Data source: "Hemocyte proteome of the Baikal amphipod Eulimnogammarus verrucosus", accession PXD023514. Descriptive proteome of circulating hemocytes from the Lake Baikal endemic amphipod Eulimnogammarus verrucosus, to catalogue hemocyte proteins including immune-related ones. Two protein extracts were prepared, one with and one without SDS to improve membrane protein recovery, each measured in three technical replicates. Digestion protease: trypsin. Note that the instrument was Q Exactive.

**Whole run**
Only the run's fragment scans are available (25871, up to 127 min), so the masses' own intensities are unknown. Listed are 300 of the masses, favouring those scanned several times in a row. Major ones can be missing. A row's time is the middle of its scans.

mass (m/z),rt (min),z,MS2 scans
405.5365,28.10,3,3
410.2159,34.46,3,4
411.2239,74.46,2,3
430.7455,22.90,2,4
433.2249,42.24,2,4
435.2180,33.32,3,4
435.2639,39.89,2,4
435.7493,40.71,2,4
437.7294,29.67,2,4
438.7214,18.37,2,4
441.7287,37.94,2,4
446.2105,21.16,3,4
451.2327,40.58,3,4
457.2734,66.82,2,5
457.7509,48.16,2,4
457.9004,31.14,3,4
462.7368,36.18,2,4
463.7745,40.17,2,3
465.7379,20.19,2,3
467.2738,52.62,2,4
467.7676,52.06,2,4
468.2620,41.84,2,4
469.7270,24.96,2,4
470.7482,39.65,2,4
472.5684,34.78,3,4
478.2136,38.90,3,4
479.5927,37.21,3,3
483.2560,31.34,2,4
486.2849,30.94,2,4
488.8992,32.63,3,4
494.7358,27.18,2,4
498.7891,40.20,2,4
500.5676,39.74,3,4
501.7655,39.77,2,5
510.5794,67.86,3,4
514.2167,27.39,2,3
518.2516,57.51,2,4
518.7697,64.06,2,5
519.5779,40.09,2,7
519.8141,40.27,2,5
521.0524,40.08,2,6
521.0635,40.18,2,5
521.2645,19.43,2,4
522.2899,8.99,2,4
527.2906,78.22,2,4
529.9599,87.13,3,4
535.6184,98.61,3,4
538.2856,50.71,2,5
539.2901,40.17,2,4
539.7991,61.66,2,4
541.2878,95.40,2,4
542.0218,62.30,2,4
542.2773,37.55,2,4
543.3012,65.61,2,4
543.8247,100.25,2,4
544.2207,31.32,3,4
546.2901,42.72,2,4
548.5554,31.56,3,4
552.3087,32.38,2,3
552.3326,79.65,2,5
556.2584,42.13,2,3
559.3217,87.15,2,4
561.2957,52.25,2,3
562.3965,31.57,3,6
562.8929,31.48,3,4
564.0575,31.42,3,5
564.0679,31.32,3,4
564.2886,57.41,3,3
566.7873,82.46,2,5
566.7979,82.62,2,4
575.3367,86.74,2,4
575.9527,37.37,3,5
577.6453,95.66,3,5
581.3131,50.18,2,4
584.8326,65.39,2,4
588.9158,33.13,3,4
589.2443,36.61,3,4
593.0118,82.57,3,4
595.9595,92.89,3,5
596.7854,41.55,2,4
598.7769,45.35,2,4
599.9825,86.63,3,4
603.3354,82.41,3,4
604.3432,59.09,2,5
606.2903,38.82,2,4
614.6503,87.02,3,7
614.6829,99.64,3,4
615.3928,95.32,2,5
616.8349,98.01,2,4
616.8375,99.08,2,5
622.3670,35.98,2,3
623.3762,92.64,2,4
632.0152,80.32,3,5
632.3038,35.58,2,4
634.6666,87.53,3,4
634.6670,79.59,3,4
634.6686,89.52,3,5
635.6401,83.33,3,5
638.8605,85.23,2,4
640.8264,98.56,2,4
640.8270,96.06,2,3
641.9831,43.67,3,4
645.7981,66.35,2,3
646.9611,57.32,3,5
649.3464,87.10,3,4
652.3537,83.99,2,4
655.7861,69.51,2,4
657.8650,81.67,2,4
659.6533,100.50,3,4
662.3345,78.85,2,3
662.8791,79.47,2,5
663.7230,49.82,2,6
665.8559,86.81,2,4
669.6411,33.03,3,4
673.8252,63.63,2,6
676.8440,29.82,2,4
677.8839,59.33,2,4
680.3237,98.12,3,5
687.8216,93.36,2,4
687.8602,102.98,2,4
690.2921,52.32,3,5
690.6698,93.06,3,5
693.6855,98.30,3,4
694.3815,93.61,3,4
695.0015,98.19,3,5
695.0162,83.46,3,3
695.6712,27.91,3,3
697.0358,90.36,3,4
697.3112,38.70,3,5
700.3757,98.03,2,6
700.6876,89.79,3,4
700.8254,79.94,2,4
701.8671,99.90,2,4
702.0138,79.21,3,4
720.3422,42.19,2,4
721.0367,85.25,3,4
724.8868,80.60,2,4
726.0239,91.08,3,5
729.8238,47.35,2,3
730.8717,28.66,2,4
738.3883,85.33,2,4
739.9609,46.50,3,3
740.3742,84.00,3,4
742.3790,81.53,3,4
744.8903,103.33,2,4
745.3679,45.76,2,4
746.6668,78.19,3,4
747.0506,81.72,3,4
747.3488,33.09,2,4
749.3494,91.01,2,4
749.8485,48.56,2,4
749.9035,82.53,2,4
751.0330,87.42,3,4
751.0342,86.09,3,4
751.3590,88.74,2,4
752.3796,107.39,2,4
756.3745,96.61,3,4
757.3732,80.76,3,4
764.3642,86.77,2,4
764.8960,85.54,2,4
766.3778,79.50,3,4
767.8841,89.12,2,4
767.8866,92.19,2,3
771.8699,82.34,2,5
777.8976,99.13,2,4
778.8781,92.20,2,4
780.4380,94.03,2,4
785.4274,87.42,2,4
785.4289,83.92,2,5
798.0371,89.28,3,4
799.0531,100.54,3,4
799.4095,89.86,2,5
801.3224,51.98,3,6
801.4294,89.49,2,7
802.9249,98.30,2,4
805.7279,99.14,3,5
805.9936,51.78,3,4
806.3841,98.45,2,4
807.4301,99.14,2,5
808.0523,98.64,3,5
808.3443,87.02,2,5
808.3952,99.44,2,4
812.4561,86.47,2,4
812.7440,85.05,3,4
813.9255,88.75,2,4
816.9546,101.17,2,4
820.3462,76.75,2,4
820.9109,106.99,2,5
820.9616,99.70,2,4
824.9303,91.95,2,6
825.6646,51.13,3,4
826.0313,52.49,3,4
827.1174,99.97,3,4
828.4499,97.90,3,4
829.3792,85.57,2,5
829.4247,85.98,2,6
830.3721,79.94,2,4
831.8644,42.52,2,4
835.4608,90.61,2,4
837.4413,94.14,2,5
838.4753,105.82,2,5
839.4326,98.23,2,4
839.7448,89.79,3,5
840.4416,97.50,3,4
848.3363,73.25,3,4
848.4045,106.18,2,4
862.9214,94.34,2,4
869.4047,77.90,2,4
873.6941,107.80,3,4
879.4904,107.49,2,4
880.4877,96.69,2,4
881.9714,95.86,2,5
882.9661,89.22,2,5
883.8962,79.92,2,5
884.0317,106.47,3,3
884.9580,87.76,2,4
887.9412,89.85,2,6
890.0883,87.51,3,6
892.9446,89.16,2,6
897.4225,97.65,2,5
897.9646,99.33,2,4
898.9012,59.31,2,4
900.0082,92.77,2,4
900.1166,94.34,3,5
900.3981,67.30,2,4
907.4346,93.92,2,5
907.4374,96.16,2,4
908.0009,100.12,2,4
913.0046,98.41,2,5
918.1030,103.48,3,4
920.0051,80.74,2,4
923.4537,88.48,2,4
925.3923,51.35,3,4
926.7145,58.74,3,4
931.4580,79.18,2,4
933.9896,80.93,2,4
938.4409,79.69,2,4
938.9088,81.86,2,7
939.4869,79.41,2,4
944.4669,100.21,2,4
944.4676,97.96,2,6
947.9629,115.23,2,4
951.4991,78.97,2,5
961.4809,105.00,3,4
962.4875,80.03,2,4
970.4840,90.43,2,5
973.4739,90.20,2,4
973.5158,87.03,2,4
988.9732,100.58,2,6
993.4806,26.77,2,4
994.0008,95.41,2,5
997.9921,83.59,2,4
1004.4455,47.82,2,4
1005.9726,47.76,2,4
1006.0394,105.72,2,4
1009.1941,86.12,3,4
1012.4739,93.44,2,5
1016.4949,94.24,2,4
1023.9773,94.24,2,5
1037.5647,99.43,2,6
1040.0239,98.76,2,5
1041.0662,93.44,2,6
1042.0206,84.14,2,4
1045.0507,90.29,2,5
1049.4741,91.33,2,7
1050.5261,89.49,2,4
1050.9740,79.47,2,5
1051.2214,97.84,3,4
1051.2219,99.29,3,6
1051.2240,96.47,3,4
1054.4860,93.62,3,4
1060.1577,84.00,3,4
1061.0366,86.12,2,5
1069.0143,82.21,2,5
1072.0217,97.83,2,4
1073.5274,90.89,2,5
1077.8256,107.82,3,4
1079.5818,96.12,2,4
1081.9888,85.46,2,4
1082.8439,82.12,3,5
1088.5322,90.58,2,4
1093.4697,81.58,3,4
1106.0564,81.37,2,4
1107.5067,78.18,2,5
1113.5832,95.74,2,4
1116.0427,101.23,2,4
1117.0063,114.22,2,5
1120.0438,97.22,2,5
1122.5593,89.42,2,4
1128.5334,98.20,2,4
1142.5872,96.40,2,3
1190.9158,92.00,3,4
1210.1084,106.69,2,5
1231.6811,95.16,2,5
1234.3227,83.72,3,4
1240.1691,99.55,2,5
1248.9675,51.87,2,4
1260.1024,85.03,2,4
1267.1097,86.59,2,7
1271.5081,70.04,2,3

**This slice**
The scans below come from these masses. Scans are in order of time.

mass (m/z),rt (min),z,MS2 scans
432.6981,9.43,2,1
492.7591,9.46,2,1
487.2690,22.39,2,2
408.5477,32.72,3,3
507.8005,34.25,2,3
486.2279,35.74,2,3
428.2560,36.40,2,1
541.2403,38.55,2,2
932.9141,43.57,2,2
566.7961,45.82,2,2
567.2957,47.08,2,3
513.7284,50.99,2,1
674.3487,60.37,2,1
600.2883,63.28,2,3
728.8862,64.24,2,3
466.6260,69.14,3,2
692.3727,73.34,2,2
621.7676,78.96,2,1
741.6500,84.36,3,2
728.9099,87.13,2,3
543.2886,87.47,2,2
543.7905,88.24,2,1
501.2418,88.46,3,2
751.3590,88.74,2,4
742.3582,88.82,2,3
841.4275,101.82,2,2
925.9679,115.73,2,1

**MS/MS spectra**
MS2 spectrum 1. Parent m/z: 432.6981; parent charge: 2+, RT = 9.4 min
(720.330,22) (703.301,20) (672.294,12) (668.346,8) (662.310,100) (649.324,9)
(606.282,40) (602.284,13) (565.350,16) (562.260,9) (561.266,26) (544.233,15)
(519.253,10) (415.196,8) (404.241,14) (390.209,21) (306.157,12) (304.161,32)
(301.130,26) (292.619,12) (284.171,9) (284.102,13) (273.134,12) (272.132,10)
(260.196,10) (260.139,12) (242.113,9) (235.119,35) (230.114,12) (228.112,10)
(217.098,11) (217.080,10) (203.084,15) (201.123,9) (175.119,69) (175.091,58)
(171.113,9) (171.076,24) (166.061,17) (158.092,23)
Ranked matches:
#1 AMTQEER: fairly confident
Assigned peaks:
- y1-NH3, 158.092
- a2, 175.091
- y1, 175.119
- b2, 203.084
- int. TQ, 230.114
- y4-H2O++, 272.132
- y2, 304.161
- y3-H2O, 415.196
- y4-NH3, 544.233
- y4, 561.266
- y5, 662.310

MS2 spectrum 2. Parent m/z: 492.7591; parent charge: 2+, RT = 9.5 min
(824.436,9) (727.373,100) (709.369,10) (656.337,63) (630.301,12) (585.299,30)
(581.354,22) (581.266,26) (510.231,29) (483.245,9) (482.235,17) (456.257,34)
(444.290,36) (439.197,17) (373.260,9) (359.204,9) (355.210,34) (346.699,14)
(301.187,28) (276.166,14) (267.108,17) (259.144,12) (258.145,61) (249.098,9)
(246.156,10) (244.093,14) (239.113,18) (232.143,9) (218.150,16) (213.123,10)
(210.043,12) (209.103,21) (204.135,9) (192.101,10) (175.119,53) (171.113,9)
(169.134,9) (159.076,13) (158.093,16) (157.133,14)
Ranked matches:
#1 SGLAAETHAK: confident
Assigned peaks:
- int. GL, 171.113
- int. HA, 209.103
- y2, 218.150
- int. TH, 239.113
- b3, 258.145
- y3, 355.210
- int. AETH, 439.197
- y4, 456.257
- y5, 585.299
- y6, 656.337
- y7-H2O, 709.369
- y7, 727.373

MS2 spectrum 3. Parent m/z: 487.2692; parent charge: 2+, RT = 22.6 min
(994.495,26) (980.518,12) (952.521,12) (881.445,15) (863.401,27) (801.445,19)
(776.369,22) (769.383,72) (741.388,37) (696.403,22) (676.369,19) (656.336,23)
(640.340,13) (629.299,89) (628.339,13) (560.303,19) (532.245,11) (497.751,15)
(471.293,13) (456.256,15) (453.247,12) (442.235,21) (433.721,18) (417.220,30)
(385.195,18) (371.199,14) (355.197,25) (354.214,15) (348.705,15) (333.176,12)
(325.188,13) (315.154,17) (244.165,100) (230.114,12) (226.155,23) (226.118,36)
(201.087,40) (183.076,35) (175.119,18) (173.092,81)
Ranked matches:
#1 TAGAIGAVGEK: fairly confident
Assigned peaks:
- b2, 173.092
- b3, 230.114
- y3, 333.176
- b6-H2O, 453.247
- y6, 560.303
- y9, 801.445

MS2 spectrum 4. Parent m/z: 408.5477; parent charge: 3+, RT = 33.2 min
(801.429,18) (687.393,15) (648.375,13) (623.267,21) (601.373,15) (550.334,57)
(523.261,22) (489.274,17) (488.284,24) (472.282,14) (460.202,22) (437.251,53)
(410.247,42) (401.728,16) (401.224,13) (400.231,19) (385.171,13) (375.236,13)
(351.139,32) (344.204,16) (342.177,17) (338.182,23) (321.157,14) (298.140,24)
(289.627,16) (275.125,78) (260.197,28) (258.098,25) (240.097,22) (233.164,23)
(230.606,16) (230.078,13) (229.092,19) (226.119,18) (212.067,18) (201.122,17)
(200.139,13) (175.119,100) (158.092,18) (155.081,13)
Ranked matches:
#1 HHQGYINNLK: confident
Assigned peaks:
- b4++, 230.606
- y2, 260.197
- b2, 275.125
- int. INN, 342.177
- b3-H2O, 385.171
- b4, 460.202
- y4, 488.284
- b5, 623.267

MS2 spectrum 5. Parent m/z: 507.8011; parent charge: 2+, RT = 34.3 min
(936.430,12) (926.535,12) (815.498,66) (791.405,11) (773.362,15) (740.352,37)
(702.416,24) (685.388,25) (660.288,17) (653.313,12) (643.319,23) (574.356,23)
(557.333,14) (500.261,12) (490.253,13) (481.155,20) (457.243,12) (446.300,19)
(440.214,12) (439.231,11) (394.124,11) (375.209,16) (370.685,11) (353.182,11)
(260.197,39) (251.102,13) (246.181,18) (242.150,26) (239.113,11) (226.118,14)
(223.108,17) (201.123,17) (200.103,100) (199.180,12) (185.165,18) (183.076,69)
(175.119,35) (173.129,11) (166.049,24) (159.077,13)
Ranked matches:
#1 AQLQQSLVK: confident
Assigned peaks:
- int. SL-CO, 173.129
- b2-NH3, 183.076
- b2, 200.103
- int. SL, 201.123
- int. QL, 242.150
- y2, 246.181
- y4, 446.300
- int. LQQS, 457.243
- y5-NH3, 557.333
- y5, 574.356
- y6-NH3, 685.388
- y6, 702.416
- y7, 815.498
- y8-NH3, 926.535

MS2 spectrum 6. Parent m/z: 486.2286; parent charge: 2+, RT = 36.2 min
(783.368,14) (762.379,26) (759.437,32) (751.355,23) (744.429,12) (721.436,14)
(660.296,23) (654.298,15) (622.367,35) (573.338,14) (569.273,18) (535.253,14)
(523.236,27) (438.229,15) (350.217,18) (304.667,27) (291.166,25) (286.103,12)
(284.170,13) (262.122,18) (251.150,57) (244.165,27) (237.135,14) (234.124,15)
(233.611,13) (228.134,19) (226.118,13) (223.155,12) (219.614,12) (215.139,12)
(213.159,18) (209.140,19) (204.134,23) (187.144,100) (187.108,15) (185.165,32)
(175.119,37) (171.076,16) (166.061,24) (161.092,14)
Ranked matches:
#1 STDVMFSGK: confident
Assigned peaks:
- a2, 161.092
- b2-H2O, 171.076
- y2-NH3, 187.108
- y2, 204.134
- b3-H2O, 286.103
- y3, 291.166
- y4, 438.229
- y5, 569.273
- y7, 783.368

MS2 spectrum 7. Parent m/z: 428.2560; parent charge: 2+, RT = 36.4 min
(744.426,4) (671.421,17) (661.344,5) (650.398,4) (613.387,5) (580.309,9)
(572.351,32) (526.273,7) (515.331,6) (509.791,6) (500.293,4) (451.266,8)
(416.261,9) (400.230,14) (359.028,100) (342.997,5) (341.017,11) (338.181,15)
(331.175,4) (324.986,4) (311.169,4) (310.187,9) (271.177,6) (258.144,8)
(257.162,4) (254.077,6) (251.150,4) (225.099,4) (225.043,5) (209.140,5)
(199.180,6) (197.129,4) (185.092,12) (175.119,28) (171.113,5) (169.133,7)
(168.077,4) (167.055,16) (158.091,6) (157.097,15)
Ranked matches:
#1 SPVGVGALR: confident
Assigned peaks:
- a2, 157.097
- y1-NH3, 158.091
- y1, 175.119
- b2, 185.092
- y2-NH3, 271.177
- y4, 416.261
- y5, 515.331
- y6, 572.351
- y7, 671.421

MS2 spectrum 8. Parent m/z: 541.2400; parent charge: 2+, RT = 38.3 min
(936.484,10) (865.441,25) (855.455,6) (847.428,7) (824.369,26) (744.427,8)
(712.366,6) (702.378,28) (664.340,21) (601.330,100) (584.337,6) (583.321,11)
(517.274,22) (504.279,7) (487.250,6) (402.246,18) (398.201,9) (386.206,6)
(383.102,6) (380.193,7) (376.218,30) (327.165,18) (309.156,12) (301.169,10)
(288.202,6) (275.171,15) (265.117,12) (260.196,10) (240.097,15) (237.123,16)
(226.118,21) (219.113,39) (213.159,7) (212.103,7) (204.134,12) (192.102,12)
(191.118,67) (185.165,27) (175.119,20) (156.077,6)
Ranked matches:
#1 EQC[+57.0215]FDNIR: confident
Assigned peaks:
- y1, 175.119
- b2-H2O, 240.097
- y2, 288.202
- y3, 402.246
- y4, 517.274
- y5, 664.340
- y6, 824.369

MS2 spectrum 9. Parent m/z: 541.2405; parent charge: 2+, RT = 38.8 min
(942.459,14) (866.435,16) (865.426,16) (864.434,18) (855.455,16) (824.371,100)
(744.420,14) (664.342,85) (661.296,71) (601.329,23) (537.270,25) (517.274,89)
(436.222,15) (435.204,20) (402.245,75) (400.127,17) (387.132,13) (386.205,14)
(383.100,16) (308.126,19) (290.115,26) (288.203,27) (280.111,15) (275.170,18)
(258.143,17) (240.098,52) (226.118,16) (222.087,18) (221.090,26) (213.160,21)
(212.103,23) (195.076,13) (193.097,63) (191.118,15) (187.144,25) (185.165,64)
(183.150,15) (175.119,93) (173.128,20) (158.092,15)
The same precursor as scan 8. Recurring here: that scan's y1, y2, y3, y4, y5 and y6.
Ranked matches:
#1 EQC[+57.0215]FDNIR: confident
Assigned peaks:
- y1-NH3, 158.092
- y1, 175.119
- b2-H2O, 240.098
- y2, 288.203
- b3-H2O, 400.127
- y3, 402.245
- y4, 517.274
- y5, 664.342
- y6, 824.371

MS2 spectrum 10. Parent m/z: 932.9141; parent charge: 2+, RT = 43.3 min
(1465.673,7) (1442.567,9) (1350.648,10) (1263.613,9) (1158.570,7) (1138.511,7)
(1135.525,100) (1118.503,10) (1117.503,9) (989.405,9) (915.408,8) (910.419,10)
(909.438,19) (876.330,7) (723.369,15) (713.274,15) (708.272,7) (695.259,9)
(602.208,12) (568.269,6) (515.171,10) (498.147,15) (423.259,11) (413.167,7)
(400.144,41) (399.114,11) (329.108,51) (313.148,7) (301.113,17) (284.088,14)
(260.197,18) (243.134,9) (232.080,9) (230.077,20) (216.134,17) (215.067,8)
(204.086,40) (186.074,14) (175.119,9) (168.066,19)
Ranked matches:
#1 [+42.0106]-GDNADSKPEGEGNEYIK: confident
Assigned peaks:
- b2, 215.067
- int. SK, 216.134
- int. DN, 230.077
- y2, 260.197
- a3, 301.113
- b3, 329.108
- b4, 400.144
- int. PEGE, 413.167
- y3, 423.259
- b5-NH3, 498.147
- b5, 515.171
- y10++, 568.269
- b6, 602.208
- b7-NH3, 713.274
- y6, 723.369
- y8, 909.438
- y10-H2O, 1117.503
- y10-NH3, 1118.503
- y10, 1135.525
- y11, 1263.613
- y12, 1350.648
- b14, 1442.567
- y13, 1465.673

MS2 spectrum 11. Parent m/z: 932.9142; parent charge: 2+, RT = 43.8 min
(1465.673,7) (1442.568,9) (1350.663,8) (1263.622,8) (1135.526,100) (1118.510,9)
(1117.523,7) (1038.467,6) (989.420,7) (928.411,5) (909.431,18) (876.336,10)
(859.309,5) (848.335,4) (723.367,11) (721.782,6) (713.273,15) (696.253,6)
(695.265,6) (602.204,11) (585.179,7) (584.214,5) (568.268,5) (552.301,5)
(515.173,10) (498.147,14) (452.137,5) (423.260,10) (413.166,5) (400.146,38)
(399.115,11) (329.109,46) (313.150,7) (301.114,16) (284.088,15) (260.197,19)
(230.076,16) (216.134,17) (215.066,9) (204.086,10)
Same precursor as scan 10. The peaks in common include that scan's y3, y6, y8, y10, y10++, y11, y12 and y13.
Ranked matches:
#1 [+42.0106]-GDNADSKPEGEGNEYIK: confident
Assigned peaks:
- b2, 215.066
- int. SK, 216.134
- int. DN, 230.076
- y2, 260.197
- a3, 301.114
- b3, 329.109
- b4, 400.146
- int. PEGE, 413.166
- y3, 423.260
- b5-NH3, 498.147
- b5, 515.173
- y4, 552.301
- y10++, 568.268
- b6-NH3, 585.179
- b6, 602.204
- b7-NH3, 713.273
- b14++, 721.782
- y6, 723.367
- y8, 909.431
- y9, 1038.467
- y10-H2O, 1117.523
- y10-NH3, 1118.510
- y10, 1135.526
- y11, 1263.622
- y12, 1350.663
- b14, 1442.568
- y13, 1465.673

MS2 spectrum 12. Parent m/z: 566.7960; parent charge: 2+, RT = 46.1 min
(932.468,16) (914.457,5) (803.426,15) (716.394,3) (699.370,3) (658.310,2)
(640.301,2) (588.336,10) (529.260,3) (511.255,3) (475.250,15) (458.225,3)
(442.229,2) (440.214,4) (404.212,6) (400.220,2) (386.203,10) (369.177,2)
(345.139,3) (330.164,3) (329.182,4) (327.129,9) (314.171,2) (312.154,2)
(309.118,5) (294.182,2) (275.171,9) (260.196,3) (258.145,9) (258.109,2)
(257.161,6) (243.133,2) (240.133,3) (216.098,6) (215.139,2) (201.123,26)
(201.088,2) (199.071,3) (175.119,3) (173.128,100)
Ranked matches:
#1 SLESQLAEQK: confident
Assigned peaks:
- a2, 173.128
- int. AE, 201.088
- b2, 201.123
- int. LE-CO, 215.139
- int. SQ, 216.098
- int. LE, 243.133
- y2-H2O, 257.161
- int. EQ, 258.109
- y2-NH3, 258.145
- y2, 275.171
- b3-H2O, 312.154
- int. LAE, 314.171
- int. ESQ-H2O, 327.129
- int. SQL, 329.182
- b3, 330.164
- int. ESQ, 345.139
- y3-H2O, 386.203
- int. SQLA, 400.220
- y3, 404.212
- int. QLAE, 442.229
- y4-NH3, 458.225
- y4, 475.250
- y5, 588.336
- y6-NH3, 699.370
- y6, 716.394
- y7, 803.426
- y8-H2O, 914.457
- y8, 932.468

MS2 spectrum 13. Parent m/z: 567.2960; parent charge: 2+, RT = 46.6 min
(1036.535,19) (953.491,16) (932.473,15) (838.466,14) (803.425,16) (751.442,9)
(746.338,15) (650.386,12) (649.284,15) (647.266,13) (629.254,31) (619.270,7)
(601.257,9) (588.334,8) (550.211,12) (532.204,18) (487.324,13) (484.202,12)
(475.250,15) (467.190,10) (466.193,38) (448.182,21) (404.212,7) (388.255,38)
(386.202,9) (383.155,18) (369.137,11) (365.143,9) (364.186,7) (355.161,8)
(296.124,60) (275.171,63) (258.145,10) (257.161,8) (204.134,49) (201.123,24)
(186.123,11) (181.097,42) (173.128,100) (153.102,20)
Ranked matches:
#1 SLESQLAEQK isolated at M+1: confident
Assigned peaks:
- a2, 173.128
- b2, 201.123
- y2-H2O, 257.161
- y2-NH3, 258.145
- y2, 275.171
- y3-H2O, 386.202
- y3, 404.212
- y4, 475.250
- y5, 588.334
- y7, 803.425
- y8, 932.473

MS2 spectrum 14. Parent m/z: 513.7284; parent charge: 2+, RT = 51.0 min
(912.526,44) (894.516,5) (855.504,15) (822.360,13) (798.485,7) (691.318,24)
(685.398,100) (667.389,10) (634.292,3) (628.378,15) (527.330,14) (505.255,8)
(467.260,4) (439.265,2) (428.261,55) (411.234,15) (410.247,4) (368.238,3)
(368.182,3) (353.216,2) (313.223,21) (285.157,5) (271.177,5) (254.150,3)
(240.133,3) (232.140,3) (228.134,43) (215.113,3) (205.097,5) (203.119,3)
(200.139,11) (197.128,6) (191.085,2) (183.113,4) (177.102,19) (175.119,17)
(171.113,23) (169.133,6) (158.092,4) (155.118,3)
Ranked matches:
#1 GFMGEC[+57.0215]GLR: confident
Assigned peaks:
- y1-NH3, 158.092
- y1, 175.119
- a2, 177.102
- b2, 205.097
- y2-NH3, 271.177
- y4, 505.255
- y5, 634.292
- y6, 691.318
- y7, 822.360

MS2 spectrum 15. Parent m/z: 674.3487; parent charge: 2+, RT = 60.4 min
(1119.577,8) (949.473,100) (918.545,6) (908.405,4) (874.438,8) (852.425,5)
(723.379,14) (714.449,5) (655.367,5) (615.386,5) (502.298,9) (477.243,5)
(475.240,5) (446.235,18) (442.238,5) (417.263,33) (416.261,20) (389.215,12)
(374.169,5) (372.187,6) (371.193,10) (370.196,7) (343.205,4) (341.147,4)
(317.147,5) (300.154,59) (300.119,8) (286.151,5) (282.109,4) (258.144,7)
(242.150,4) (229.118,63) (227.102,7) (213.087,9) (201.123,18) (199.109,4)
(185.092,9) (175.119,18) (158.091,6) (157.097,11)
Ranked matches:
#1 IDAVPEFVASGSR: confident
Assigned peaks:
- y1-NH3, 158.091
- y1, 175.119
- int. PE-CO, 199.109
- a2, 201.123
- int. PE, 227.102
- b2, 229.118
- int. VAS, 258.144
- b3, 300.154
- int. PEF, 374.169
- y9++, 475.240
- y5, 477.243
- y7, 723.379
- y8, 852.425
- y9, 949.473
- y11, 1119.577

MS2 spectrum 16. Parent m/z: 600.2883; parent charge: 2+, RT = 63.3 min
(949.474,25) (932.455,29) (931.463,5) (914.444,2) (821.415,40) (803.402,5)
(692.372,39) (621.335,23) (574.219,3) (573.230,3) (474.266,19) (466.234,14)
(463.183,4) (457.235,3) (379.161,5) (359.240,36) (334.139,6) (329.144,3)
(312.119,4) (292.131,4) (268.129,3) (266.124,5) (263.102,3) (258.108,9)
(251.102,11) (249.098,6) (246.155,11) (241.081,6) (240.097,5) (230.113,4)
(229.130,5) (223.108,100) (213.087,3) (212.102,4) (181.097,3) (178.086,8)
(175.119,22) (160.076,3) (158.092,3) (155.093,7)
Ranked matches:
#1 SYQEAFDIAR: confident
Assigned peaks:
- y1-NH3, 158.092
- y1, 175.119
- a2, 223.108
- y2-NH3, 229.130
- int. QE-CO, 230.113
- int. QE-H2O, 240.097
- y2, 246.155
- b2, 251.102
- int. QE, 258.108
- int. FD, 263.102
- int. YQ, 292.131
- int. QEA, 329.144
- int. AFD, 334.139
- y3, 359.240
- b3, 379.161
- int. EAFD, 463.183
- y8-H2O++, 466.234
- y4, 474.266
- y5, 621.335
- y6, 692.372
- y7-H2O, 803.402
- y7, 821.415
- y8-H2O, 931.463
- y8-NH3, 932.455
- y8, 949.474

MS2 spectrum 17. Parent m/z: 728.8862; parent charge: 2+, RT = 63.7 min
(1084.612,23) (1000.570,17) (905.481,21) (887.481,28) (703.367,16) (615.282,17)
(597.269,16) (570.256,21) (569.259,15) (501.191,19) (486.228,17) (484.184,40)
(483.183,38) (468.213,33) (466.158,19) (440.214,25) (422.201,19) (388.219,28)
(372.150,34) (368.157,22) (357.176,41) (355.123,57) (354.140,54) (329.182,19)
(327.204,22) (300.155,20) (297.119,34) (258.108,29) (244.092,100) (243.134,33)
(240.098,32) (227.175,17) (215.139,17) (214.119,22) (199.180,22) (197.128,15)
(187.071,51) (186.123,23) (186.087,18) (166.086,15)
Ranked matches:
#1 EAGAGALAISVEGPSK: fairly confident
Assigned peaks:
- b3-H2O, 240.098
- b3, 258.108
- b5-H2O, 368.157
- y4, 388.219
- y7, 703.367
- y9, 887.481
- y10, 1000.570

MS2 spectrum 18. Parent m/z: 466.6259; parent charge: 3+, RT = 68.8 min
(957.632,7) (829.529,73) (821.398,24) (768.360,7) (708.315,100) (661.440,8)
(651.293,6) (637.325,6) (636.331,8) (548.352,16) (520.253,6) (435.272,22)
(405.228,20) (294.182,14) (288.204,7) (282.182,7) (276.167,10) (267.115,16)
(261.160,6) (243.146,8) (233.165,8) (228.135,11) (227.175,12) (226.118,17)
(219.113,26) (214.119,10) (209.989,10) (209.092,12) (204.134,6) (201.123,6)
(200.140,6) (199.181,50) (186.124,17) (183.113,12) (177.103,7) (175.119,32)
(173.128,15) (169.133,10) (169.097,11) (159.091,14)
Ranked matches:
#1 INVNKPAIIFIR: confident
Assigned peaks:
- y1, 175.119
- a2, 200.140
- b2, 228.135
- b5-H2O++, 276.167
- int. PAI, 282.182
- y2, 288.204
- y3, 435.272
- y4, 548.352
- y5, 661.440
- y7, 829.529
- y8, 957.632

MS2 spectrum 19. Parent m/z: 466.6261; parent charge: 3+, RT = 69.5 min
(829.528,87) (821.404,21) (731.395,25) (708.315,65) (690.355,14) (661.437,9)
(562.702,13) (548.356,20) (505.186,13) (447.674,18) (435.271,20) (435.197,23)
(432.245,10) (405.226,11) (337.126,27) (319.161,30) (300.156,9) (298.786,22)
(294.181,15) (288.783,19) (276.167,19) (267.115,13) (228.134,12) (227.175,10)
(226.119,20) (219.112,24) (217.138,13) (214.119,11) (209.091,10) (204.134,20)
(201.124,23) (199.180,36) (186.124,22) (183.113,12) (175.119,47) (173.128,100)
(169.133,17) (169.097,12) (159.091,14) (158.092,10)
The same precursor as scan 18. Recurring here: that scan's b2, y1, y3, y4, y5 and y7.
Ranked matches:
#1 INVNKPAIIFIR: confident
Assigned peaks:
- y1-NH3, 158.092
- y1, 175.119
- b2, 228.134
- b5-H2O++, 276.167
- y3, 435.271
- y4, 548.356
- y5, 661.437
- y7, 829.528

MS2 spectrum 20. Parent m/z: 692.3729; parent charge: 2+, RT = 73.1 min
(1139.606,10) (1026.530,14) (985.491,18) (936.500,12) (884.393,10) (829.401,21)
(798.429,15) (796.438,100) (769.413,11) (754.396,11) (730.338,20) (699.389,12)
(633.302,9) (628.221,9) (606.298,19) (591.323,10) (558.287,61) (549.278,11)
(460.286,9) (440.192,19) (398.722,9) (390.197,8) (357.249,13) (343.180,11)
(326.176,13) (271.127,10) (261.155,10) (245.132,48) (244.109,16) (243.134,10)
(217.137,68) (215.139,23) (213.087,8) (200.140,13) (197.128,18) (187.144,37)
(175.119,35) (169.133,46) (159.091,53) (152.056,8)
Ranked matches:
#1 IMLTEPPMNPLK: fairly confident
Assigned peaks:
- a2, 217.137
- b2, 245.132
- y3, 357.249
- y7++, 398.722
- y6, 699.389
- y7, 796.438
- y9, 1026.530
- y10, 1139.606

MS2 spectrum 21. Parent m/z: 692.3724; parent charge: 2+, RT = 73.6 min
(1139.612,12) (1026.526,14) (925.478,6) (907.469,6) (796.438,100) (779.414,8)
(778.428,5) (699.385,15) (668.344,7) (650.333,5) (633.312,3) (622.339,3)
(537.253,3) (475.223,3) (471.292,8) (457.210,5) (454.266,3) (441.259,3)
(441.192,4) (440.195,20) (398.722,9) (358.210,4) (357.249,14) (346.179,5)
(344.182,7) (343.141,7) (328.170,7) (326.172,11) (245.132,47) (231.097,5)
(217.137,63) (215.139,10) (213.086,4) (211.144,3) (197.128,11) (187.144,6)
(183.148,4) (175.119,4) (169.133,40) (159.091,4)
Same precursor as scan 20. Recurring here: that scan's b2, y3, y6, y7, y7++, y9 and y10.
Ranked matches:
#1 IMLTEPPMNPLK: confident
Assigned peaks:
- int. PL-CO, 183.148
- int. LT-CO, 187.144
- int. LT-H2O, 197.128
- int. PL, 211.144
- int. TE-H2O, 213.086
- int. LT, 215.139
- a2, 217.137
- int. TE, 231.097
- b2, 245.132
- int. LTE-H2O, 326.172
- int. MLT-H2O, 328.170
- int. PMN, 343.141
- int. LTE, 344.182
- int. MLT, 346.179
- y3, 357.249
- y7++, 398.722
- int. PPMN, 440.195
- y4-NH3, 454.266
- y4, 471.292
- int. MLTE, 475.223
- int. PPMNPL, 650.333
- y6, 699.385
- y7-NH3, 779.414
- y7, 796.438
- y8-H2O, 907.469
- y8, 925.478
- y9, 1026.526
- y10, 1139.612

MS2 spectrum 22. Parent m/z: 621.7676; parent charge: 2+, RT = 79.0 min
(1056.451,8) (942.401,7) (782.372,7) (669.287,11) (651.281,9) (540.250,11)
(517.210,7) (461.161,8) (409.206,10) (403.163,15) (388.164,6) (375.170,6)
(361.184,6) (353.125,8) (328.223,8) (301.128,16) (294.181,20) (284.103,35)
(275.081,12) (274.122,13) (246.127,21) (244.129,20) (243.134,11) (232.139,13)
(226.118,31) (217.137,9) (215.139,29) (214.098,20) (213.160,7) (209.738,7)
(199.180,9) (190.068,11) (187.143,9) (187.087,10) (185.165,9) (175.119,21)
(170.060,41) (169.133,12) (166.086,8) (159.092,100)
Ranked matches:
#1 WNC[+57.0215]IEMDKF: confident
Assigned peaks:
- Imm-W, 159.092
- y1, 166.086
- int. IE-CO, 215.139
- int. IE, 243.134
- int. DK, 244.129
- int. C[+57.0215]I-CO, 246.127
- int. C[+57.0215]I, 274.122
- int. NC[+57.0215], 275.081
- b2-NH3, 284.103
- y2, 294.181
- b2, 301.128
- int. MDK, 375.170
- int. NC[+57.0215]I, 388.164
- int. C[+57.0215]IE, 403.163
- y3, 409.206
- b3, 461.161
- int. NC[+57.0215]IE, 517.210
- y4, 540.250
- y5-H2O, 651.281
- y5, 669.287
- y6, 782.372
- y7, 942.401
- y8, 1056.451

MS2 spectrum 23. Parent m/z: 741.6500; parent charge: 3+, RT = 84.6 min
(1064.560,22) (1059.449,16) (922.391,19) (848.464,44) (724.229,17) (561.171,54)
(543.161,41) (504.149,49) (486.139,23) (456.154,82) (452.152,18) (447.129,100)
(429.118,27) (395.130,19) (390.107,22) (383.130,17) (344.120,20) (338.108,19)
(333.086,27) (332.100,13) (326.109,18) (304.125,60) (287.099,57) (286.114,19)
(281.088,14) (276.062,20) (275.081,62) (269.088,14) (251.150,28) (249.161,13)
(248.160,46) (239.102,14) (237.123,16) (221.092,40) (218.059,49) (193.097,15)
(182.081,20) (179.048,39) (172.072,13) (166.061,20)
Ranked matches:
#1 YGLYDFEFEHAC[+57.0215]EGAADTK: tentative
Assigned peaks:
- a2, 193.097
- b2, 221.092
- y2, 248.160
- y9, 922.391
- y10, 1059.449

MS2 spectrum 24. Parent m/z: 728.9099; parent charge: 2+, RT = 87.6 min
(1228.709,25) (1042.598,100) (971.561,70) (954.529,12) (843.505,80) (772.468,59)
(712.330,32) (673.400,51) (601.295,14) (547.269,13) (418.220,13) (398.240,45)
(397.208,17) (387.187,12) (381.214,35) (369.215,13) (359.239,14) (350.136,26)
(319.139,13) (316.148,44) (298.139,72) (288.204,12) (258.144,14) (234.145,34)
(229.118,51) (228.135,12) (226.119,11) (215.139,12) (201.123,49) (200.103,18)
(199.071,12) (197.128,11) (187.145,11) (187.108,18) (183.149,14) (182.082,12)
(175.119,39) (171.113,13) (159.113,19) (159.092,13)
Ranked matches:
#1 VESVAQAVSNLAIR: confident
Assigned peaks:
- int. SV-CO, 159.113
- int. VA, 171.113
- y1, 175.119
- int. SV, 187.108
- int. AQ, 200.103
- a2, 201.123
- int. NL, 228.135
- b2, 229.118
- int. SVA, 258.144
- y2, 288.204
- b3-H2O, 298.139
- b3, 316.148
- y3, 359.239
- int. ESVA, 387.187
- b4-H2O, 397.208
- y6, 673.400
- y7, 772.468
- y8, 843.505
- y9-NH3, 954.529
- y9, 971.561
- y10, 1042.598
- y12, 1228.709

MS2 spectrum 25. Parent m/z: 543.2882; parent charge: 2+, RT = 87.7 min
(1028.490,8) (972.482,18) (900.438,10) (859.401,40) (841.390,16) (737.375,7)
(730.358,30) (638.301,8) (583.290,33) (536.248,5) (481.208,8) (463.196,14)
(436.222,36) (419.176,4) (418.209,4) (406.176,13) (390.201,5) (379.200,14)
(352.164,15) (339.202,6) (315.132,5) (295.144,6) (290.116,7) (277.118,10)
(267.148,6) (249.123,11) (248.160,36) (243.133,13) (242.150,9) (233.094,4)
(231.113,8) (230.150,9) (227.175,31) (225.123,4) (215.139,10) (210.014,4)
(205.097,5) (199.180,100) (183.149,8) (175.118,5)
Ranked matches:
#1 ILEFFGMTK: confident
Assigned peaks:
- a2, 199.180
- int. FG, 205.097
- int. LE-CO, 215.139
- int. LE-H2O, 225.123
- b2, 227.175
- y2-H2O, 230.150
- int. MT, 233.094
- int. LE, 243.133
- y2, 248.160
- int. EF-CO, 249.123
- int. FF-CO, 267.148
- int. EF, 277.118
- int. GMT, 290.116
- int. FF, 295.144
- int. FFG, 352.164
- y3, 379.200
- int. LEF, 390.201
- y4-H2O, 418.209
- y4, 436.222
- int. EFFG, 481.208
- y5, 583.290
- y6, 730.358
- y7-H2O, 841.390
- y7, 859.401
- y8, 972.482

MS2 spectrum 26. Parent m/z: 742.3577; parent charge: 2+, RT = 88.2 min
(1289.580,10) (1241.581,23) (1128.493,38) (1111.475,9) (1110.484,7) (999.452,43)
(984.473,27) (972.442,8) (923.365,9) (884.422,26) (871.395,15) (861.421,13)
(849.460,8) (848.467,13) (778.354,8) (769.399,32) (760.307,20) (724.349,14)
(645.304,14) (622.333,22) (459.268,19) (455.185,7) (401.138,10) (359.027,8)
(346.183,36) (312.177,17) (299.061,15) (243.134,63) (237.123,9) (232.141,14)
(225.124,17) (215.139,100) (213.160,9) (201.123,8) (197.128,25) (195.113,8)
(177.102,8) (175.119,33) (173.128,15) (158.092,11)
Ranked matches:
#1 ELLEDDFYIGNR: confident
Assigned peaks:
- y1-NH3, 158.092
- y1, 175.119
- a2, 215.139
- b2-H2O, 225.124
- b2, 243.134
- y3, 346.183
- y4, 459.268
- y5, 622.333
- y6, 769.399
- y7, 884.422
- y8, 999.452
- y9-H2O, 1110.484
- y9-NH3, 1111.475
- y9, 1128.493
- y10, 1241.581

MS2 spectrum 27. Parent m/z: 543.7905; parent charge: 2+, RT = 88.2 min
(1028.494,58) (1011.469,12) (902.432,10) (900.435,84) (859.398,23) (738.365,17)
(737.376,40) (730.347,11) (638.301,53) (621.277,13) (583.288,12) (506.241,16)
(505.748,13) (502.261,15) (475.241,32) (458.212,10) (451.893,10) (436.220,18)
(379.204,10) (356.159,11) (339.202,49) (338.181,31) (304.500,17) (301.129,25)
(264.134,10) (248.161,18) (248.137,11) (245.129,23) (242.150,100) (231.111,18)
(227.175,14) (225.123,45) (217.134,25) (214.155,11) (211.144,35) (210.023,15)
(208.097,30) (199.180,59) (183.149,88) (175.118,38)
Ranked matches:
#1 ILEFFGMTK isolated at M+1: fairly confident
Assigned peaks:
- a2, 199.180
- b2, 227.175
- y2, 248.161
- y3, 379.204
- y4, 436.220
- y5, 583.288
- y7, 859.398

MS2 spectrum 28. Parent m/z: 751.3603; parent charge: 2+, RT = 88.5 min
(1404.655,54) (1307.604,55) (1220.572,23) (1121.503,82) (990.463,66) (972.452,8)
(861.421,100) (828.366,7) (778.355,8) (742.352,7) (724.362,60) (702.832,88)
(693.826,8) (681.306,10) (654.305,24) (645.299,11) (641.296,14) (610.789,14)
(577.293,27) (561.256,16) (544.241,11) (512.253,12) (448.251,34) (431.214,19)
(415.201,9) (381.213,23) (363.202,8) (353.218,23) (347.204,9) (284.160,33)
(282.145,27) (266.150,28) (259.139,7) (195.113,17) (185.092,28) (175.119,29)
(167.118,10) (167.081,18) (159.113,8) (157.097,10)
Ranked matches:
#1 PPSVMEHFETATR: confident
Assigned peaks:
- int. PS-CO, 157.097
- int. PS-H2O, 167.081
- a2, 167.118
- y1, 175.119
- int. PS, 185.092
- b2, 195.113
- y2-NH3, 259.139
- int. PSV-H2O, 266.150
- b3, 282.145
- int. PSV, 284.160
- y3, 347.204
- a4, 353.218
- b4-H2O, 363.202
- b4, 381.213
- int. PSVM, 415.201
- y7++, 431.214
- y4, 448.251
- b5, 512.253
- int. PSVME, 544.241
- y9++, 561.256
- y5, 577.293
- y10++, 610.789
- b6, 641.296
- y11-H2O++, 645.299
- y11++, 654.305
- int. PSVMEH, 681.306
- y12-H2O++, 693.826
- y12++, 702.832
- y6, 724.362
- prec-H2O++, 742.352
- b7, 778.355
- y7, 861.421
- y8-H2O, 972.452
- y8, 990.463
- y9, 1121.503
- y10, 1220.572
- y11, 1307.604
- y12, 1404.655

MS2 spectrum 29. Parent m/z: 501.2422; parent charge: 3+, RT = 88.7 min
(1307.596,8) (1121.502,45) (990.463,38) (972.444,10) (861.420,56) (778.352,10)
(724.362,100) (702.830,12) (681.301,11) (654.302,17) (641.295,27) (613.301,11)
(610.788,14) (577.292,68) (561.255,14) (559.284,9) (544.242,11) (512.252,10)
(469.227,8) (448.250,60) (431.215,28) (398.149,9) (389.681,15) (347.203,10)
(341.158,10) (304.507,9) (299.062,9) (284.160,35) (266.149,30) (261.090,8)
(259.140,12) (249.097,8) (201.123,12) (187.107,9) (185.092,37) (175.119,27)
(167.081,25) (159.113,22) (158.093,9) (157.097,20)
Same neutral mass as scan 28, in a different charge state and at about the same time. Recurring here: scan 28's y7++, y8, y9, y9++, y10++, y11, y11++ and y12++.
Ranked matches:
#1 PPSVMEHFETATR: confident
Assigned peaks:
- int. PS-CO, 157.097
- y1-NH3, 158.093
- int. SV-CO, 159.113
- int. PS-H2O, 167.081
- y1, 175.119
- int. PS, 185.092
- int. SV, 187.107
- y2-NH3, 259.140
- int. ME, 261.090
- int. PSV-H2O, 266.149
- int. PSV, 284.160
- y3, 347.203
- b7++, 389.681
- int. MEH, 398.149
- y7++, 431.215
- y4, 448.250
- b5, 512.252
- int. PSVME, 544.242
- y5-H2O, 559.284
- y9++, 561.255
- y5, 577.292
- y10++, 610.788
- a6, 613.301
- b6, 641.295
- y11++, 654.302
- int. PSVMEH, 681.301
- y12++, 702.830
- y6, 724.362
- b7, 778.352
- y7, 861.420
- y8-H2O, 972.444
- y8, 990.463
- y9, 1121.502
- y11, 1307.596

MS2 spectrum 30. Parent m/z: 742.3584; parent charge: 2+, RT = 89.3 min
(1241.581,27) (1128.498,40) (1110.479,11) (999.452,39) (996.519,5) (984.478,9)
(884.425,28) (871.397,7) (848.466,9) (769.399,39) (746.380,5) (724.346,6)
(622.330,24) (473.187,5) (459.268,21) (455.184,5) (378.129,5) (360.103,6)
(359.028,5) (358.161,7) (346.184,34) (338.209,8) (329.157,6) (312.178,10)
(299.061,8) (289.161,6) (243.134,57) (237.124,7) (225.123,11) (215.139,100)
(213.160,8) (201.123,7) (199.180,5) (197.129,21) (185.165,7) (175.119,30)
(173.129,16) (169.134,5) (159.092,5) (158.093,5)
Same precursor as scan 26. Shared peaks include that scan's y3, y4, y5, y6, y7, y8, y9 and y10.
Ranked matches:
#1 ELLEDDFYIGNR: confident
Assigned peaks:
- y1-NH3, 158.093
- y1, 175.119
- a2, 215.139
- b2-H2O, 225.123
- b2, 243.134
- y2, 289.161
- y3-NH3, 329.157
- b3-H2O, 338.209
- y3, 346.184
- int. LED, 358.161
- int. EDD, 360.103
- int. DDF, 378.129
- y4, 459.268
- int. LEDD, 473.187
- y5, 622.330
- y6, 769.399
- y7, 884.425
- y8, 999.452
- y9-H2O, 1110.479
- y9, 1128.498
- y10, 1241.581

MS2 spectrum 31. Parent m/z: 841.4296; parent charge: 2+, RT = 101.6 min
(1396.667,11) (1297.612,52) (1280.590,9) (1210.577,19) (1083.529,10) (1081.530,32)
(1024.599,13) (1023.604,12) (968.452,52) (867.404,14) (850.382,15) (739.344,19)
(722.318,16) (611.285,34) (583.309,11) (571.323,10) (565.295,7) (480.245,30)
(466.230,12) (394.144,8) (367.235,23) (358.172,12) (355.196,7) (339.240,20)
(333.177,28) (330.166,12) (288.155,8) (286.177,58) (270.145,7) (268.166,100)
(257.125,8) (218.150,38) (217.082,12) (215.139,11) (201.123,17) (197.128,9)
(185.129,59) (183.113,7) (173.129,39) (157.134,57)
Ranked matches:
#1 ALTVSELTQQMFDAK: confident
Assigned peaks:
- a2, 157.134
- b2, 185.129
- int. LT-H2O, 197.128
- y2-NH3, 201.123
- int. LT, 215.139
- int. SE, 217.082
- y2, 218.150
- int. QQ, 257.125
- b3-H2O, 268.166
- int. TVS-H2O, 270.145
- b3, 286.177
- int. TVS, 288.155
- int. SEL, 330.166
- y3, 333.177
- int. TQQ, 358.172
- b4-H2O, 367.235
- int. MFD, 394.144
- y4, 480.245
- b6-H2O, 583.309
- y5, 611.285
- y6-NH3, 722.318
- y6, 739.344
- y7-NH3, 850.382
- y7, 867.404
- y8, 968.452
- y9, 1081.530
- y10, 1210.577
- y11-NH3, 1280.590
- y11, 1297.612
- y12, 1396.667

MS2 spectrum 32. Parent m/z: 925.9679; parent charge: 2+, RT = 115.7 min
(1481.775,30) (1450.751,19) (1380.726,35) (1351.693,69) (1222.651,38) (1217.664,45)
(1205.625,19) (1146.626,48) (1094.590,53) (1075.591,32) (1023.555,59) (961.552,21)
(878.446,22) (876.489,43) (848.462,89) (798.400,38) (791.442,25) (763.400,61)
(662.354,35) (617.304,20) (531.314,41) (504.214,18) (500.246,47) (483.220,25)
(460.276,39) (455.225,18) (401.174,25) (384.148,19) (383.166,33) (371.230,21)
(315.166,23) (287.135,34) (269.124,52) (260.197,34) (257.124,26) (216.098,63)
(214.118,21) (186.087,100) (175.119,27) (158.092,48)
Ranked matches:
#1 NATNVEQAFLTMAAEIK: confident
Assigned peaks:
- a2, 158.092
- b2, 186.087
- int. NV, 214.118
- int. TN, 216.098
- y2, 260.197
- b3-H2O, 269.124
- b3, 287.135
- int. TNV, 315.166
- y3-H2O, 371.230
- b4-H2O, 383.166
- b4-NH3, 384.148
- b4, 401.174
- y4, 460.276
- b5-NH3, 483.220
- b5, 500.246
- y5, 531.314
- y6, 662.354
- y7, 763.400
- y8, 876.489
- y9, 1023.555
- y10, 1094.590
- y11-NH3, 1205.625
- y11, 1222.651
- y12, 1351.693
- y13, 1450.751

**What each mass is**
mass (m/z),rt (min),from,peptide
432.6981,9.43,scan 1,AMTQEER
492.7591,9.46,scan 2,SGLAAETHAK
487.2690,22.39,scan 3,TAGAIGAVGEK
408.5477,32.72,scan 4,HHQGYINNLK
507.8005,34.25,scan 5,AQLQQSLVK
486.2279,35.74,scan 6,STDVMFSGK
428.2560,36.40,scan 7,SPVGVGALR
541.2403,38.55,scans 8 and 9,EQC[+57.0215]FDNIR
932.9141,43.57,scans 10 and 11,[+42.0106]-GDNADSKPEGEGNEYIK
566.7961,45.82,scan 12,SLESQLAEQK
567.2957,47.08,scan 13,SLESQLAEQK isolated at M+1
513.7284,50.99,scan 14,GFMGEC[+57.0215]GLR
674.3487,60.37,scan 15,IDAVPEFVASGSR
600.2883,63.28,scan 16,SYQEAFDIAR
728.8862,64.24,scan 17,EAGAGALAISVEGPSK
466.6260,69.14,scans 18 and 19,INVNKPAIIFIR
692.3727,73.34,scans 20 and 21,IMLTEPPMNPLK
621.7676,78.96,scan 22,WNC[+57.0215]IEMDKF
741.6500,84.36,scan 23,YGLYDFEFEHAC[+57.0215]EGAADTK (uncertain)
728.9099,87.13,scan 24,VESVAQAVSNLAIR
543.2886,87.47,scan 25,ILEFFGMTK
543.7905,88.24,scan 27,ILEFFGMTK isolated at M+1
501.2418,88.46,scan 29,PPSVMEHFETATR
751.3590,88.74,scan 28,PPSVMEHFETATR
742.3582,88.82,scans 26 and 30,ELLEDDFYIGNR
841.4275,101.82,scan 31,ALTVSELTQQMFDAK
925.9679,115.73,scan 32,NATNVEQAFLTMAAEIK